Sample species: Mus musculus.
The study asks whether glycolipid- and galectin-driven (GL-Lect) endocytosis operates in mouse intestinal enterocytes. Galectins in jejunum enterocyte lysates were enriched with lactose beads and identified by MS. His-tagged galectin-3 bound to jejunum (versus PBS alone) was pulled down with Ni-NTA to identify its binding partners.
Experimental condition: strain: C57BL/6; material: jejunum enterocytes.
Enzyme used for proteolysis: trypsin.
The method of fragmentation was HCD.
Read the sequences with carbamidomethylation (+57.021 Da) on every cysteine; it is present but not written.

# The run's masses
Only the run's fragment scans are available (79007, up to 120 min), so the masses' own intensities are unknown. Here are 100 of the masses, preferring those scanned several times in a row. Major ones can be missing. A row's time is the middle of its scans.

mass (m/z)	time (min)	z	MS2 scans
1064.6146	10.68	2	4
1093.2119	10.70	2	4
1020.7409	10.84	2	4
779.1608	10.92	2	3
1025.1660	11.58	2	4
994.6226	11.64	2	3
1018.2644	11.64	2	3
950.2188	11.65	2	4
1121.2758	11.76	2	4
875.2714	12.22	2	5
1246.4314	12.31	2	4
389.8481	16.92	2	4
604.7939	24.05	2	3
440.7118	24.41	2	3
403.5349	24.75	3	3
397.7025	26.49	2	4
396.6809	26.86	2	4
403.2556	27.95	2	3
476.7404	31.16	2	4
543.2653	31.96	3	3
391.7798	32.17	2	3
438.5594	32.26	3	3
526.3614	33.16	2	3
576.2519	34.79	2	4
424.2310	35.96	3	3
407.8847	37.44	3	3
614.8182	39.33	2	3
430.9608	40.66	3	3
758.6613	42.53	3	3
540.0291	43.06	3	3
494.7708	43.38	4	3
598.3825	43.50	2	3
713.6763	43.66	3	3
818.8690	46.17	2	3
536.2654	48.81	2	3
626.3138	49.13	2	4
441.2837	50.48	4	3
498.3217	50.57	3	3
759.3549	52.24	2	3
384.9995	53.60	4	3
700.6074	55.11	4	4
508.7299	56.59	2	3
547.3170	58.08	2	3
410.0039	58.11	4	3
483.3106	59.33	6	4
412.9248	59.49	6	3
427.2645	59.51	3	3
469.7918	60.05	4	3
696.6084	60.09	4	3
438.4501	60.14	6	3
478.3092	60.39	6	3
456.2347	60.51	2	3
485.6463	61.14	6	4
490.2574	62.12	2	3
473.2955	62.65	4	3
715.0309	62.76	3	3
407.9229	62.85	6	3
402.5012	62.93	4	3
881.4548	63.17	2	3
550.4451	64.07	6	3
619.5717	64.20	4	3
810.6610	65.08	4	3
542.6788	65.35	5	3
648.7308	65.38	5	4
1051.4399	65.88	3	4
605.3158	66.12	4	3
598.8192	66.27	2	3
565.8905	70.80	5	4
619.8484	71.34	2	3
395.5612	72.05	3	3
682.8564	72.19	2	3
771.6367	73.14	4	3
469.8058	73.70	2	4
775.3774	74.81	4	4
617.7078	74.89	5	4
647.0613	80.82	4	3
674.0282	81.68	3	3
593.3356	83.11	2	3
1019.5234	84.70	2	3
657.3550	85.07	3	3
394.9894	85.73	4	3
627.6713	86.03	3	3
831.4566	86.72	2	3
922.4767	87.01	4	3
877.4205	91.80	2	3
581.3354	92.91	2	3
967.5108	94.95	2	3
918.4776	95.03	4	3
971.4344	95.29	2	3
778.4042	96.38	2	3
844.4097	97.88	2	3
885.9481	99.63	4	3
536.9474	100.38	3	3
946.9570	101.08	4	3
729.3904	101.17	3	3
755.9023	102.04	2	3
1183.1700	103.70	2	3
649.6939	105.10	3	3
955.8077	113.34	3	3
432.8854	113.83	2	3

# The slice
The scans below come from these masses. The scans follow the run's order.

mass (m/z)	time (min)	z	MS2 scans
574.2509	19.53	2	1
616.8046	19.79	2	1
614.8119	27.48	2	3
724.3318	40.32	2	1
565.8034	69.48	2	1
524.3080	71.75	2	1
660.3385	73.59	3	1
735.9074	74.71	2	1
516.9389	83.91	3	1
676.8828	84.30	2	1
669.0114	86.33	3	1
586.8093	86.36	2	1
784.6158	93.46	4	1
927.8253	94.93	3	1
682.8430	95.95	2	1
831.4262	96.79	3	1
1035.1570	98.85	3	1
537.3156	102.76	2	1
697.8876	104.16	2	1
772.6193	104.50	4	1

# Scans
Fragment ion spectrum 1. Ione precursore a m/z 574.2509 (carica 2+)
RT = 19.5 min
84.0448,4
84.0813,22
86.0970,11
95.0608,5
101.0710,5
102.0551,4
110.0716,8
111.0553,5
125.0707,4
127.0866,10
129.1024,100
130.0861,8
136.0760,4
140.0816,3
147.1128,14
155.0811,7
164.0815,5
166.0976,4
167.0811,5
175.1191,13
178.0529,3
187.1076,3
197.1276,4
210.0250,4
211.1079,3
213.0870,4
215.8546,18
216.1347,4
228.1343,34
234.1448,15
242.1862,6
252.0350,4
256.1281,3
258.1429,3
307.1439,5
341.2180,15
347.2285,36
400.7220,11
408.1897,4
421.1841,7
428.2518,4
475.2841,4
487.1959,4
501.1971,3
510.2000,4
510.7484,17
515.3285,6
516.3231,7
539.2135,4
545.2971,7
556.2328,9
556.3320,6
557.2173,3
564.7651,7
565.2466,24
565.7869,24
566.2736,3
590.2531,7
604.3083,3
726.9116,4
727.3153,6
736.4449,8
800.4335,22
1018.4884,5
Top candidate: [Acetyl]-FREDHNCK
Posterior probability: 35%
Annotation:
84.0448: imm(E-H2O)
84.0813: imm(K-NH3)
102.0551: imm(E)
110.0716: imm(H)
129.1024: y1-H2O
130.0861: y1-NH3
147.1128: y1
307.1439: y2
421.1841: y3
501.1971: b7^2
565.2466: p-H2O^2
590.2531: b4
727.3153: b5

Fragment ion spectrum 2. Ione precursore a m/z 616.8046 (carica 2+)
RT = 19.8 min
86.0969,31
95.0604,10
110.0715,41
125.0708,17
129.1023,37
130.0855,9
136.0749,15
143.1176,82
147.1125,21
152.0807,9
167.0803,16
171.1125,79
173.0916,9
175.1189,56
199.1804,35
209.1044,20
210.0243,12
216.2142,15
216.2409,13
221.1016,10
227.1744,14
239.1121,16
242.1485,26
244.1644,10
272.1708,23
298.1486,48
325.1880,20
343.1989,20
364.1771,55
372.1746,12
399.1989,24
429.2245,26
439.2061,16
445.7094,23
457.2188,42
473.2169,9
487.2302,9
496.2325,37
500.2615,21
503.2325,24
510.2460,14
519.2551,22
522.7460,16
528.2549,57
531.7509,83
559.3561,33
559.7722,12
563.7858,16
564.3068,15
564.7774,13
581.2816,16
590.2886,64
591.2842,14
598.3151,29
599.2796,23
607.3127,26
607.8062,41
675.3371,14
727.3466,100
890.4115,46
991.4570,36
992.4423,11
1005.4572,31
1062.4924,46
Top candidate: AVATYHANTER
Posterior probability: 99%
Annotation:
110.0715: imm(H)
136.0749: imm(Y)
143.1176: a2
171.1125: b2
173.0916: AT internal
175.1189: y1
209.1044: HA internal
242.1485: b3
325.1880: b4-H2O
343.1989: b4
364.1771: y6^2
445.7094: y7^2
473.2169: ATYH internal
487.2302: y8-H2O^2
496.2325: y8^2
519.2551: y4
522.7460: y9-H2O^2
531.7509: y9^2
581.2816: y10^2
590.2886: y5
727.3466: y6
890.4115: y7
991.4570: y8
1062.4924: y9

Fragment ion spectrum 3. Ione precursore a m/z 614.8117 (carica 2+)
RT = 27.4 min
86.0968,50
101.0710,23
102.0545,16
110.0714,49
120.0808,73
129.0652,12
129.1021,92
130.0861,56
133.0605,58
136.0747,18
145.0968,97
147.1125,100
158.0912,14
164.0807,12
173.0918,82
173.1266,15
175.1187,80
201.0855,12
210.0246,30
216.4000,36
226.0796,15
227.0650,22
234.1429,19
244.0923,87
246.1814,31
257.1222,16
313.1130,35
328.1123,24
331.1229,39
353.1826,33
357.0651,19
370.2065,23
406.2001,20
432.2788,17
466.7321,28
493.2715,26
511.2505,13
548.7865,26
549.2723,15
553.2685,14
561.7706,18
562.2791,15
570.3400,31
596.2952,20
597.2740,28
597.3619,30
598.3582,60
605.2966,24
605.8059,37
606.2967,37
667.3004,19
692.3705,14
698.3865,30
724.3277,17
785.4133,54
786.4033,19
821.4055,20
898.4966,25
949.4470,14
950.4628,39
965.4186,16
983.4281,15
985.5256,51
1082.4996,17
Top candidate: DQSLSHESVVK
Posterior probability: 99%
Annotation:
86.0968: imm(L/I)
101.0710: imm(Q)
102.0545: imm(E)
110.0714: imm(H)
129.1021: y1-H2O
130.0861: y1-NH3
147.1125: y1
226.0796: b2-H2O
227.0650: b2-NH3
244.0923: b2
246.1814: y2
313.1130: b3-H2O
331.1229: b3
432.2788: y4
493.2715: y9^2
548.7865: y10-NH3^2
605.8059: p-H2O^2
606.2967: p-NH3^2
698.3865: y6
785.4133: y7
898.4966: y8
965.4186: b9-H2O
983.4281: b9
985.5256: y9
1082.4996: b10

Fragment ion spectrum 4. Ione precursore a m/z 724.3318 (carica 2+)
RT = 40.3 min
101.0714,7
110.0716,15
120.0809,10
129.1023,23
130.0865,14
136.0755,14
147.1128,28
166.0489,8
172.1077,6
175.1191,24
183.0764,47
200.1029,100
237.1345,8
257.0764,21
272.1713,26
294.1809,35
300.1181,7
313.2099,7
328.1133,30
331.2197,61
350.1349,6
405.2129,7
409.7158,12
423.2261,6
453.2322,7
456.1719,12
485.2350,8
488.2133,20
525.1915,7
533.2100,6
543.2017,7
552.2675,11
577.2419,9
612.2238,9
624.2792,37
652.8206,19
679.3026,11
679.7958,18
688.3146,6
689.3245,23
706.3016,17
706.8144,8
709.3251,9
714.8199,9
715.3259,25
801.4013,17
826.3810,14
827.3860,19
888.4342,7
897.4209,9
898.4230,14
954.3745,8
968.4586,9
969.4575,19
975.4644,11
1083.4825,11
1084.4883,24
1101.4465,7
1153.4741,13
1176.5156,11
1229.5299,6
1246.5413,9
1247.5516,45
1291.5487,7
Top candidate: none found

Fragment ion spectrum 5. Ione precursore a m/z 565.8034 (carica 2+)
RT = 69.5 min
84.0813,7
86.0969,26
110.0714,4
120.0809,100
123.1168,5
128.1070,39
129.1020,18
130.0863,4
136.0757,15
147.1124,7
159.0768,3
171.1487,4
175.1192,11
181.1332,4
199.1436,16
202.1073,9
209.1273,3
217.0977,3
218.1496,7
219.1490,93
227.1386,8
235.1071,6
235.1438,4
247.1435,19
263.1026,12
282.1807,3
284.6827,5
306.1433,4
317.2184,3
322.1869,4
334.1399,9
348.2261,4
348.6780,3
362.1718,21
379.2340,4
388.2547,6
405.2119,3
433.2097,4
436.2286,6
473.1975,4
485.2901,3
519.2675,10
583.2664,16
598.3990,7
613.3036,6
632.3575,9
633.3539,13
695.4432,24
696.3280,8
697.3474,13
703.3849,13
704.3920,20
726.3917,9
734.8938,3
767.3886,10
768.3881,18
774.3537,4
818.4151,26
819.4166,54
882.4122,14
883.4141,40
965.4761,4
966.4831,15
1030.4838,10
Top candidate: AAYVLFYQR
Posterior probability: 90%
Annotation:
86.0969: imm(L/I)
120.0809: imm(F)
136.0757: imm(Y)
175.1192: y1
306.1433: b3
405.2119: b4
613.3036: y4
726.3917: y5
Likely co-fragmented peptide: VFDAIM[Oxidation]NFR [z=2] - b2 247.1435, y2 322.1869, b3 362.1718, b4 433.2097, y3 436.2286, y4 583.2664, y6 767.3886, y7 882.4122

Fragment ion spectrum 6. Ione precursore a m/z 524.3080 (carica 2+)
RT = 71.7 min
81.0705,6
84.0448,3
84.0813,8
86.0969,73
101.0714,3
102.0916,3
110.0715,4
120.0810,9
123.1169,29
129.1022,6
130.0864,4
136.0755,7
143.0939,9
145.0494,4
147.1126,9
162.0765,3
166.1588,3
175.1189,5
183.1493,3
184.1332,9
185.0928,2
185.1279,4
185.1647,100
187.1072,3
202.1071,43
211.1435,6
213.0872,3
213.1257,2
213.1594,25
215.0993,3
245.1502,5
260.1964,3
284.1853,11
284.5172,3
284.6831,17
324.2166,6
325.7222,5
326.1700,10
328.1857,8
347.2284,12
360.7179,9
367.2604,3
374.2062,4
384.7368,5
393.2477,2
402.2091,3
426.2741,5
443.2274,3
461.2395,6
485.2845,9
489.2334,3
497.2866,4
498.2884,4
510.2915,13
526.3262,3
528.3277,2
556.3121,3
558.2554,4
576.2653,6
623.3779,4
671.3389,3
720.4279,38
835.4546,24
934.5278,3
Top candidate: LVDPLYSIK
Posterior probability: 99%
Annotation:
84.0813: imm(K-NH3)
86.0969: imm(L/I)
129.1022: y1-H2O
130.0864: y1-NH3
136.0755: imm(Y)
147.1126: y1
183.1493: PL-CO internal
185.0928: DP-CO internal
185.1647: a2
211.1435: PL internal
213.0872: DP internal
213.1594: b2
260.1964: y2
326.1700: DPL internal
328.1857: b3
347.2284: y3
360.7179: y6^2
374.2062: PLY internal
461.2395: PLYS internal
489.2334: DPLY internal
510.2915: y4
623.3779: y5
720.4279: y6
835.4546: y7
934.5278: y8

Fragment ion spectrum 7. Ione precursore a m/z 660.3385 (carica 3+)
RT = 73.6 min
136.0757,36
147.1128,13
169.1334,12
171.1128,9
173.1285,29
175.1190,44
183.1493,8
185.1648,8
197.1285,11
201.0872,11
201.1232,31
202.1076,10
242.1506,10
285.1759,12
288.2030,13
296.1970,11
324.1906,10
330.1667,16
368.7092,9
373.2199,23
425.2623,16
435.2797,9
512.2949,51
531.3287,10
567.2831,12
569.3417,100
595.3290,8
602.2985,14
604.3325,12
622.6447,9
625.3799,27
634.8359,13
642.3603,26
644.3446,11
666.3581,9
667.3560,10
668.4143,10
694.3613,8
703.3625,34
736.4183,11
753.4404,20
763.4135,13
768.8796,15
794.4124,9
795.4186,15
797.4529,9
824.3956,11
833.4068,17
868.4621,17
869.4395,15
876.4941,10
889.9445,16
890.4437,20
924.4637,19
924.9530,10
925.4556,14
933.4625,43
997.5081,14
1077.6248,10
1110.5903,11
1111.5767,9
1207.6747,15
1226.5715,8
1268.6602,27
Top candidate: ISIEMHGTLEDQLSHLR
Posterior probability: 99%
Annotation:
173.1285: a2
175.1190: y1
201.1232: b2
242.1506: QL internal
288.2030: y2
296.1970: b3-H2O
330.1667: SIE internal
368.7092: y6-NH3^2
425.2623: y3
512.2949: y4
622.6447: y16^3
625.3799: y5
634.8359: y11^2
694.3613: y12-H2O^2
703.3625: y12^2
753.4404: y6
768.8796: y13^2
824.3956: y14-H2O^2
833.4068: y14^2
868.4621: y7
889.9445: y15^2
890.4437: y15^2+i
924.4637: y16-H2O^2
924.9530: y16-NH3^2
925.4556: y16-NH3^2+i
933.4625: y16^2
997.5081: y8
1110.5903: y9
1226.5715: b11
1268.6602: y11

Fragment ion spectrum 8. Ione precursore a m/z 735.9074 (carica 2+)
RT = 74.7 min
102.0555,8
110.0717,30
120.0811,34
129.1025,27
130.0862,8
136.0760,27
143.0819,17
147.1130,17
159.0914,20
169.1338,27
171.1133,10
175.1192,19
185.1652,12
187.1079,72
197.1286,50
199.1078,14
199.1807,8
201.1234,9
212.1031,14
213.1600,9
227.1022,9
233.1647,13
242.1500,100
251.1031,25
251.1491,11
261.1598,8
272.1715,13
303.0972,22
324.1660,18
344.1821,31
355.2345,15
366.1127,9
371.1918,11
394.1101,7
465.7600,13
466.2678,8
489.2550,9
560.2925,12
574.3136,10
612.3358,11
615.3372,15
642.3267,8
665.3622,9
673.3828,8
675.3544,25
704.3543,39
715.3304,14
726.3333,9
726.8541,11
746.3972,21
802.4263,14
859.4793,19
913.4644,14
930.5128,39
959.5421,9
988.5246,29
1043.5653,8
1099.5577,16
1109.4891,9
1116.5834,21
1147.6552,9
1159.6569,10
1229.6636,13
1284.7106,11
Top candidate: AAVLQELATHLHPA
Posterior probability: 99%
Annotation:
102.0555: imm(E)
110.0717: imm(H)
143.0819: b2
187.1079: y2
242.1500: b3
324.1660: y3
355.2345: b4
371.1918: LQE internal
466.2678: b5-NH3
489.2550: THLH internal
574.3136: y5
612.3358: b6
615.3372: y11^2
675.3544: y6
746.3972: y7
859.4793: y8
988.5246: y9
1099.5577: y10-NH3
1116.5834: y10
1147.6552: b11
1229.6636: y11
1284.7106: b12

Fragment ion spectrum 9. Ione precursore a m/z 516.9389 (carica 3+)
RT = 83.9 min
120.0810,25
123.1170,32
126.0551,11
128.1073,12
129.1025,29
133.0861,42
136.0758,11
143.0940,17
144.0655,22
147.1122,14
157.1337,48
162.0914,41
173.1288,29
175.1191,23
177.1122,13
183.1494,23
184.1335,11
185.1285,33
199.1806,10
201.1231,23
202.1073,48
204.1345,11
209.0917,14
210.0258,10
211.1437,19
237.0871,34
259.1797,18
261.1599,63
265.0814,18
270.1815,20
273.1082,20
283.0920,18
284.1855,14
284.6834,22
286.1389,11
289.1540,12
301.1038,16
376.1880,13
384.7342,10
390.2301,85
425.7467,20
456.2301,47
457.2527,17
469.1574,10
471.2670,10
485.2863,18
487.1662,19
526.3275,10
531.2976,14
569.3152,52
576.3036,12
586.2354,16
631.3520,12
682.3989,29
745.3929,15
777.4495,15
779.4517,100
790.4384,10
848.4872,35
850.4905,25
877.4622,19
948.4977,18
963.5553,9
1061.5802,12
Top candidate: [Acetyl]-EEEGVLAPLLSHGR
Posterior probability: 90%
Annotation:
144.0655: a1
175.1191: y1
270.1815: GVL internal
273.1082: a2
283.0920: b2-H2O
286.1389: EGV internal
301.1038: b2
390.2301: y7^2
425.7467: y8^2
456.2301: y4
469.1574: b4-H2O
487.1662: b4
569.3152: y5
586.2354: b5
682.3989: y6
779.4517: y7
850.4905: y8

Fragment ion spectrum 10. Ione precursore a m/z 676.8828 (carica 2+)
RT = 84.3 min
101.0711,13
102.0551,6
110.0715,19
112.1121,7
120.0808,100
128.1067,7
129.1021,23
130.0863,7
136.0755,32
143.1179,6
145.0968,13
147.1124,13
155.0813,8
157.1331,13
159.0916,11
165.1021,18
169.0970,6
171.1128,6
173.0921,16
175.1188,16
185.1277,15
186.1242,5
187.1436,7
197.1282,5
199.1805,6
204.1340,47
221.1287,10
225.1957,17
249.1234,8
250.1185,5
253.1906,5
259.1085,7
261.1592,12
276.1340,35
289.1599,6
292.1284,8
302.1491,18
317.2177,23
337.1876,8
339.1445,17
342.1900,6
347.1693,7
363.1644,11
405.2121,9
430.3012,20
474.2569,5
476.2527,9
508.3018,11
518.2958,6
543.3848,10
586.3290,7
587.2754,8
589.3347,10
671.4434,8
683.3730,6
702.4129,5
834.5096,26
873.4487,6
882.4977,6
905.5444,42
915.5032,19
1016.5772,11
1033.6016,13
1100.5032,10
Top candidate: ATFQAYQILIGK
Posterior probability: 99%
Annotation:
101.0711: imm(Q)
120.0808: imm(F)
129.1021: y1-H2O
130.0863: y1-NH3
136.0755: imm(Y)
143.1179: IG-CO internal
145.0968: a2
147.1124: y1
155.0813: b2-H2O
171.1128: IG internal
173.0921: b2
186.1242: y2-H2O
204.1340: y2
221.1287: TF-CO internal
249.1234: TF internal
276.1340: FQ internal
292.1284: YQ internal
302.1491: b3-H2O
317.2177: y3
347.1693: FQA internal
363.1644: QAY internal
405.2121: YQI internal
430.3012: y4
476.2527: AYQI internal
518.2958: YQIL internal
543.3848: y5
671.4434: y6
834.5096: y7
905.5444: y8
1016.5772: y9-NH3
1033.6016: y9

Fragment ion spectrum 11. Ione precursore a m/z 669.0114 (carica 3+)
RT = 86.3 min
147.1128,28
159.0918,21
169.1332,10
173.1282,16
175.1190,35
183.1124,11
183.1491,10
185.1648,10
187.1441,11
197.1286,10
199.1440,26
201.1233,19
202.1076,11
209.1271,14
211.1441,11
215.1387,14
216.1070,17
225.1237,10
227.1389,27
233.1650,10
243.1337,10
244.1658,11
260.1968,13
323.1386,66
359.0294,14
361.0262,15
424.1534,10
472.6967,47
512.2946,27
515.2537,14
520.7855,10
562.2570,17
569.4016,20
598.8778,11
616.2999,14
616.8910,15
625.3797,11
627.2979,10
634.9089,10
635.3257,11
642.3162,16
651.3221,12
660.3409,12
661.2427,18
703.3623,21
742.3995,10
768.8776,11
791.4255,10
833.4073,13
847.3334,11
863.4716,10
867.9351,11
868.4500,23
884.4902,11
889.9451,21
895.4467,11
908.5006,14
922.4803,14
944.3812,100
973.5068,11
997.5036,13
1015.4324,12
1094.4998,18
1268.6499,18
Relative to scan 7, the neutral mass is about 26.02 Da heavier. Recurring here: that scan's y5, y7, y8, y11, y12^2, y13^2, y14^2 and y15^2. Shifted by that mass: that scan's b2 to 227.1389.
Top candidate: [Delta:H(2)C(2)]-ISIEMHGTLEDQLSHLR
Posterior probability: 80%
Annotation:
175.1190: y1
199.1440: a2
209.1271: b2-H2O
227.1389: b2
512.2946: y4
625.3797: y5
703.3623: y12^2
768.8776: y13^2
833.4073: y14^2
868.4500: y7
889.9451: y15^2
895.4467: b8
997.5036: y8
1268.6499: y11

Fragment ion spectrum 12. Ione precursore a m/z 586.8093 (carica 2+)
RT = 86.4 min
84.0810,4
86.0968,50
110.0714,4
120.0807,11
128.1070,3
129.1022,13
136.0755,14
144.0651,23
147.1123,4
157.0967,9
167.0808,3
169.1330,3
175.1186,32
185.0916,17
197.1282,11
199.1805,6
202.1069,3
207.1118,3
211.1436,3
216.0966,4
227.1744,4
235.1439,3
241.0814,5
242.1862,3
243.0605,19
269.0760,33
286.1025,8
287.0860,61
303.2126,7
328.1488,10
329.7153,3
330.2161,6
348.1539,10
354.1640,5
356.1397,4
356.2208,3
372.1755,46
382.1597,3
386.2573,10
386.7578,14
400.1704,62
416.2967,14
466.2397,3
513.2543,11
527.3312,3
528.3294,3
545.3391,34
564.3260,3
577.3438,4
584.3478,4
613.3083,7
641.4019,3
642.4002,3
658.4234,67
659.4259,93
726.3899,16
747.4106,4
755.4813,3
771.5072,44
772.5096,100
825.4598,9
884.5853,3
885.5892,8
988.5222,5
Relative to scan 5, the neutral mass is about 42.01 Da heavier. The peaks in common include scan 5's y1, y4 and y5. Shifted by that mass: scan 5's b3 to 348.1539.
Top candidate: [Acetyl]-AAYVLFYQR
Posterior probability: 65%
Annotation:
86.0968: imm(L/I)
120.0807: imm(F)
136.0755: imm(Y)
157.0967: a2
167.0808: b2-H2O
175.1186: y1
185.0916: b2
348.1539: b3
466.2397: y3
613.3083: y4
726.3899: y5
825.4598: y6
988.5222: y7

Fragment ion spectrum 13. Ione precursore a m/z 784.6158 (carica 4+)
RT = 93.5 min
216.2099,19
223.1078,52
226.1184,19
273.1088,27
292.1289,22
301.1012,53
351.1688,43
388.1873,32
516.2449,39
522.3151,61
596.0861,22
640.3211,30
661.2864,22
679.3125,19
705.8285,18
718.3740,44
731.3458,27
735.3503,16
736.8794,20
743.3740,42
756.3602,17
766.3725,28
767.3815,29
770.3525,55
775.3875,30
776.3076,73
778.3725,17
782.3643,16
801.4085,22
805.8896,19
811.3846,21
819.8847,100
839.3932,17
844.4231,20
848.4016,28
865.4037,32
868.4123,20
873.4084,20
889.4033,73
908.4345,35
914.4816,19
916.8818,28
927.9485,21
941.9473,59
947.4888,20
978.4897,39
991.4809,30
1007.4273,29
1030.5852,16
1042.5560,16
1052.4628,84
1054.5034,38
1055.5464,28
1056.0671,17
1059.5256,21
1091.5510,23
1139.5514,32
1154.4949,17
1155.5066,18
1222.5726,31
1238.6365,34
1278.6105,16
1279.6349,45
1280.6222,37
Top candidate: DVRPPHVNADHGDEVPFVFGSFFW[Dioxidation]GM[Oxidation]K
Posterior probability: 35%
Annotation:
226.1184: b4-NH3^2
292.1289: FGS internal
351.1688: y3
705.8285: b13^2
770.3525: b14^2
819.8847: b15^2
868.4123: b16^2
941.9473: b17^2
991.4809: b18^2
1007.4273: y8
1154.4949: y9
1155.5066: y9+i
1278.6105: b12-NH3

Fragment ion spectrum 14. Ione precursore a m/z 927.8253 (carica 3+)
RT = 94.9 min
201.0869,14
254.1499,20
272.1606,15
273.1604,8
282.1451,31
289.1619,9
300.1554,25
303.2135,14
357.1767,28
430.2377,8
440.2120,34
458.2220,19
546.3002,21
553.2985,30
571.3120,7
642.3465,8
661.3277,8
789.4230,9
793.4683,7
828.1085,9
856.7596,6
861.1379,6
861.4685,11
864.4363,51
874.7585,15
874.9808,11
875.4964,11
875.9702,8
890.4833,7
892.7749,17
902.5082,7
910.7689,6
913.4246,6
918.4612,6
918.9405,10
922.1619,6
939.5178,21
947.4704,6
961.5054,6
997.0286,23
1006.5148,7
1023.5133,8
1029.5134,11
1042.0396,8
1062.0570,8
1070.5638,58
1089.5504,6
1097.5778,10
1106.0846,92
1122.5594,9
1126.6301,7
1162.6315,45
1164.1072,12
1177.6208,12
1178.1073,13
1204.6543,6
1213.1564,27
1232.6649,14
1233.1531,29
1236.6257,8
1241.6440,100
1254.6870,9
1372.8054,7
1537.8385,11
Top candidate: [Acetyl]-ASVGTLAFDEYGRPFLIIKDQDRK
Posterior probability: 99%
Annotation:
201.0869: b2
272.1606: a3
282.1451: b3-H2O
300.1554: b3
303.2135: y2
357.1767: b4
440.2120: b5-H2O
458.2220: b5
546.3002: y4
553.2985: b6-H2O
571.3120: b6
642.3465: b7
661.3277: y5
789.4230: b8
793.4683: y13^2
828.1085: y21^3
861.1379: y22^3
861.4685: y22^3+i
902.5082: y7
922.1619: p-NH3^3
939.5178: y15^2
997.0286: b18^2
1062.0570: y17-NH3^2
1070.5638: y17^2
1097.5778: y18-NH3^2
1106.0846: y18^2
1162.6315: y19^2
1204.6543: y20-NH3^2
1213.1564: y20^2
1232.6649: y21-H2O^2
1233.1531: y21-NH3^2
1241.6440: y21^2
1372.8054: y11

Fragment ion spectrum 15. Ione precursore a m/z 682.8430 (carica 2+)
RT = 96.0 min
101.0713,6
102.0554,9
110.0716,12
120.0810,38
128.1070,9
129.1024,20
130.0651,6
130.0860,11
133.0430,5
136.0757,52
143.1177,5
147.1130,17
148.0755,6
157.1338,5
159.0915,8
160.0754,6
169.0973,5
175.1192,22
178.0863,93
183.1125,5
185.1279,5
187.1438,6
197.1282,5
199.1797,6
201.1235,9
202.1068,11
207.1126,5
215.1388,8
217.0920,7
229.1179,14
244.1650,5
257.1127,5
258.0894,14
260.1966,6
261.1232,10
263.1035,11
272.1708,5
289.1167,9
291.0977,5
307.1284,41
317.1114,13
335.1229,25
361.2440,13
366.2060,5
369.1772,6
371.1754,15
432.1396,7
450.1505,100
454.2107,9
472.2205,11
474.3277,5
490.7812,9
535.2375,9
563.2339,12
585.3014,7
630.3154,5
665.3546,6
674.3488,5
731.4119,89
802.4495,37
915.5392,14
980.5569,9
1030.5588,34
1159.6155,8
Top candidate: [Acetyl]-YEDLAPCITLK
Posterior probability: 85%
Annotation:
102.0554: imm(E)
129.1024: y1-H2O
130.0860: y1-NH3
133.0430: imm(C(cam))
136.0757: imm(Y)
147.1130: y1
157.1338: LA-CO internal
169.0973: AP internal
178.0863: a1
185.1279: LA internal
187.1438: IT-CO internal
197.1282: IT-H2O internal
201.1235: DL-CO internal
215.1388: IT internal
229.1179: DL internal
258.0894: PC internal
260.1966: y2
307.1284: a2
317.1114: b2-H2O
335.1229: b2
361.2440: y3
366.2060: y6^2
371.1754: PCI internal
432.1396: b3-H2O
450.1505: b3
472.2205: PCIT internal
474.3277: y4
535.2375: a4
563.2339: b4
585.3014: PCITL internal
731.4119: y6
802.4495: y7
915.5392: y8
1030.5588: y9

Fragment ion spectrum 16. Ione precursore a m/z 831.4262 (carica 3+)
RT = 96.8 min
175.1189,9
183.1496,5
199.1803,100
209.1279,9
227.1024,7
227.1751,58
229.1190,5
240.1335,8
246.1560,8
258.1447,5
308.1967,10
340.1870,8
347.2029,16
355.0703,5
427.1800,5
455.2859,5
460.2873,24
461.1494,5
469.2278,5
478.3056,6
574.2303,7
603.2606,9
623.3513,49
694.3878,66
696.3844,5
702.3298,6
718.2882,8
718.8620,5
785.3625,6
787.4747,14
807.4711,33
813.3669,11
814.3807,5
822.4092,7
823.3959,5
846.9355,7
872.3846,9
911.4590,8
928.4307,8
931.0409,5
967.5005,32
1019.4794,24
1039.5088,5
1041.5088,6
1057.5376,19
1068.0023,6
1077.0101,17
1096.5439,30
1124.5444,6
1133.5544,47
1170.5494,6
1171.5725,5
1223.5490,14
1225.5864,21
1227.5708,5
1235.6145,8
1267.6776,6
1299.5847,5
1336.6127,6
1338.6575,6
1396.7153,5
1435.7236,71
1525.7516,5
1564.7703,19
Top candidate: LILDSEEKEPLEECLAYLTAR
Posterior probability: 99%
Annotation:
175.1189: y1
199.1803: a2
227.1024: EP internal
227.1751: b2
229.1190: LD internal
240.1335: EK-H2O internal
246.1560: y2
258.1447: EK internal
340.1870: EPL internal
347.2029: y3
455.2859: b4
460.2873: y4
461.1494: DSEE internal
469.2278: EPLE internal
623.3513: y5
694.3878: y6
807.4711: y7
846.9355: y14^2
911.4590: y15^2
967.5005: y8
1057.5376: b9
1068.0023: y18-H2O^2
1077.0101: y18^2
1096.5439: y9
1124.5444: y19-H2O^2
1133.5544: y19^2
1225.5864: y10
1267.6776: b11
1396.7153: b12
1435.7236: y12
1525.7516: b13
1564.7703: y13

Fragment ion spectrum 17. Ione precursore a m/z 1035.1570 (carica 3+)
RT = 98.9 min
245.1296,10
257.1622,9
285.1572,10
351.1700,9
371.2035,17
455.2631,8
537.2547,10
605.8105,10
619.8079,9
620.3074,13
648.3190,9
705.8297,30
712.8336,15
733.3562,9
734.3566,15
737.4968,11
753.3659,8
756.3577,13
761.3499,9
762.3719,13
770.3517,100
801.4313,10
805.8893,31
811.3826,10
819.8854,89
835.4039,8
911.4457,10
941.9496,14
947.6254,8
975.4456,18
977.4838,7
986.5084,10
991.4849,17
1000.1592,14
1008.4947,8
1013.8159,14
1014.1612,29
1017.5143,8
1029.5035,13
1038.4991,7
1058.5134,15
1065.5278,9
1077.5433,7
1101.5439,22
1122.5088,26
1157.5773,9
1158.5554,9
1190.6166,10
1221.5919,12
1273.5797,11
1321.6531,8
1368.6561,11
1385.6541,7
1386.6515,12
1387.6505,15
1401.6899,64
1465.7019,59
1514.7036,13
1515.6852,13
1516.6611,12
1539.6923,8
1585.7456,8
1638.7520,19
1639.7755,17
Top candidate: DVRPPHVNADHGDEVPFVFGSFFWGM[Oxidation]K
Posterior probability: 99%
Annotation:
245.1296: PF internal
285.1572: VNA internal
351.1700: y3
371.2035: b3
537.2547: y4
619.8079: b11^2
620.3074: b11^2+i
648.3190: b12^2
705.8297: b13^2
733.3562: y12^2
761.3499: b14-H2O^2
770.3517: b14^2
801.4313: b7
811.3826: b15-NH3^2
819.8854: b15^2
911.4457: y8-CH4SO
941.9496: b17^2
975.4456: y8
986.5084: b9
991.4849: b18^2
1058.5134: y9-CH4SO
1101.5439: b10
1122.5088: y9
1157.5773: y10-CH4SO
1221.5919: y10
1368.6561: y11
1465.7019: y12
1539.6923: b14
1638.7520: b15

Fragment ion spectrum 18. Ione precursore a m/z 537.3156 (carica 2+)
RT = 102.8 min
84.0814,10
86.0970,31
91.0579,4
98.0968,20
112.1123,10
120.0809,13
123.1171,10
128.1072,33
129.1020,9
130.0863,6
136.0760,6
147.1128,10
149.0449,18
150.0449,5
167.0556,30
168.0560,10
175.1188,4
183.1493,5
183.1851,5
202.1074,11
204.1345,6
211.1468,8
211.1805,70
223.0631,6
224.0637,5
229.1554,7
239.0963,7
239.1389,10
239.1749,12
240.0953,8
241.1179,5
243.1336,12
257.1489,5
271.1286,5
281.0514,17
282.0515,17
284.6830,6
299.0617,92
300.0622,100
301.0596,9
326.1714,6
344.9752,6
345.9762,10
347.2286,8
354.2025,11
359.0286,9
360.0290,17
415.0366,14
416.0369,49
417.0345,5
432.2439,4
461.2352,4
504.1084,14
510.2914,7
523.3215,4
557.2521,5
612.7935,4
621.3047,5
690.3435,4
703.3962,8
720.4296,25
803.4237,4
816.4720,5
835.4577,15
Against scan 6, the neutral mass is about 26.02 Da heavier. Shared peaks include that scan's y1, y3, y4, y6 and y7. Moved by the same mass: scan 6's b2 to 239.1749, b3 to 354.2025.
Top candidate: [Delta:H(2)C(2)]-LVDPLYSIK
Posterior probability: 65%
Annotation:
84.0814: imm(K-NH3)
86.0970: imm(L/I)
112.1123: a1
129.1020: y1-H2O
130.0863: y1-NH3
136.0760: imm(Y)
147.1128: y1
211.1805: a2
239.1749: b2
326.1714: DPL internal
347.2286: y3
354.2025: b3
510.2914: y4
703.3962: y6-NH3
720.4296: y6
835.4577: y7

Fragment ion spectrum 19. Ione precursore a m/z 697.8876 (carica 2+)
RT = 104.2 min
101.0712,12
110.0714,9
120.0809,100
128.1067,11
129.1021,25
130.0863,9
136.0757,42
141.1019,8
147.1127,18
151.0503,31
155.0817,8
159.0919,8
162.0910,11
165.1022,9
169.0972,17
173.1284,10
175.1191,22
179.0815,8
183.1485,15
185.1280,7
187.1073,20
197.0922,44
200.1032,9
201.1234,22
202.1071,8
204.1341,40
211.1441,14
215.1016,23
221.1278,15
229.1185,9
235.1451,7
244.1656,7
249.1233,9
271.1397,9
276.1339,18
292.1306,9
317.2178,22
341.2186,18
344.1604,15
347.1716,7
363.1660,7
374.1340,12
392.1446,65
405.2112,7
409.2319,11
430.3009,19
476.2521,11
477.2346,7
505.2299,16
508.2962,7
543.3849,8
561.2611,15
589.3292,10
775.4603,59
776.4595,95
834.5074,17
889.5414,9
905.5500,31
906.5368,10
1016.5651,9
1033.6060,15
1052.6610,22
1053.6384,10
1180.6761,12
Against scan 10, the neutral mass is about 42.01 Da heavier. Recurring here: that scan's y1, y2, y3, y4, y5, y7, y8 and y9. Moved by the same mass: scan 10's b2 to 215.1016.
Top candidate: [Acetyl]-ATFQAYQILIGK
Posterior probability: 85%
Annotation:
101.0712: imm(Q)
120.0809: imm(F)
129.1021: y1-H2O
130.0863: y1-NH3
136.0757: imm(Y)
147.1127: y1
187.1073: a2
197.0922: b2-H2O
204.1341: y2
215.1016: b2
317.2178: y3
344.1604: b3-H2O
347.1716: FQA internal
363.1660: QAY internal
405.2112: YQI internal
430.3009: y4
476.2521: AYQI internal
543.3849: y5
561.2611: b5
834.5074: y7
905.5500: y8
1016.5651: y9-NH3
1033.6060: y9
1180.6761: y10

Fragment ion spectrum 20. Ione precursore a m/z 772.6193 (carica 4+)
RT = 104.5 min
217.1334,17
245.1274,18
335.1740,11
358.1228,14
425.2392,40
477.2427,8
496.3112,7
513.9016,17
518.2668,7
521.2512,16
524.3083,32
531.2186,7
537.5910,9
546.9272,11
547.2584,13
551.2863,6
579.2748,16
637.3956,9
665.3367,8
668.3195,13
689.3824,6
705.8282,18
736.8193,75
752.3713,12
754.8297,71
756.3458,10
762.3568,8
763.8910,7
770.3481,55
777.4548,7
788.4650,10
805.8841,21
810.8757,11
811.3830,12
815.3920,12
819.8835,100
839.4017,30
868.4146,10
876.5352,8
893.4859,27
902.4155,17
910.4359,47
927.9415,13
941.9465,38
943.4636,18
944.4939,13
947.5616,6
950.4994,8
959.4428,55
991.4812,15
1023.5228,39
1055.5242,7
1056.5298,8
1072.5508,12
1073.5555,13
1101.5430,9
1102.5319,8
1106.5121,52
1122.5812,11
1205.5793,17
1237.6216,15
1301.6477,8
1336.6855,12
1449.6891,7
Relative to scan 17, the neutral mass is about 16.00 Da lighter. The peaks in common include that scan's b10, b13^2, b14^2, b15^2, b17^2 and b18^2. Moved by the same mass: that scan's y3 to 335.1740, y4 to 521.2512, y8 to 959.4428, y9 to 1106.5121, y10 to 1205.5793.
Top candidate: DVRPPHVNADHGDEVPFVFGSFFWGMK
Posterior probability: 99%
Annotation:
217.1334: PF-CO internal
245.1274: PF internal
335.1740: y3
513.9016: b14^3
521.2512: y4
546.9272: b15^3
547.2584: b15^3+i
579.2748: b16^3
668.3195: y5
705.8282: b13^2
770.3481: b14^2
810.8757: b15-H2O^2
811.3830: b15-NH3^2
815.3920: y6
819.8835: b15^2
839.4017: y14^2
868.4146: b16^2
902.4155: y7
941.9465: b17^2
959.4428: y8
991.4812: b18^2
1101.5430: b10
1106.5121: y9
1205.5793: y10
1449.6891: y12

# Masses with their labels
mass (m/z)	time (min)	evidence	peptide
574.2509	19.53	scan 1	[Acetyl]-FREDHNCK (only a guess)
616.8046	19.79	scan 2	AVATYHANTER
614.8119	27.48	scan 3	DQSLSHESVVK
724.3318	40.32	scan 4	unlabelled
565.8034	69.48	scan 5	AAYVLFYQR
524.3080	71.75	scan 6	LVDPLYSIK
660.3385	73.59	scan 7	ISIEMHGTLEDQLSHLR
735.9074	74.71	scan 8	AAVLQELATHLHPA
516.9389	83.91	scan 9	[Acetyl]-EEEGVLAPLLSHGR
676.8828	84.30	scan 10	ATFQAYQILIGK
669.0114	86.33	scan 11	[Delta:H(2)C(2)]-ISIEMHGTLEDQLSHLR (uncertain)
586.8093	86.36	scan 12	[Acetyl]-AAYVLFYQR (uncertain)
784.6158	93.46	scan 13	DVRPPHVNADHGDEVPFVFGSFFW[Dioxidation]GM[Oxidation]K (only a guess)
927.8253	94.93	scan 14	[Acetyl]-ASVGTLAFDEYGRPFLIIKDQDRK
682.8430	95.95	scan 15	[Acetyl]-YEDLAPCITLK
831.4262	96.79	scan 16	LILDSEEKEPLEECLAYLTAR
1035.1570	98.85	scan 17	DVRPPHVNADHGDEVPFVFGSFFWGM[Oxidation]K
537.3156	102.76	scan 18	[Delta:H(2)C(2)]-LVDPLYSIK (uncertain)
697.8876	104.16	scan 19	[Acetyl]-ATFQAYQILIGK
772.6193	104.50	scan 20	DVRPPHVNADHGDEVPFVFGSFFWGMK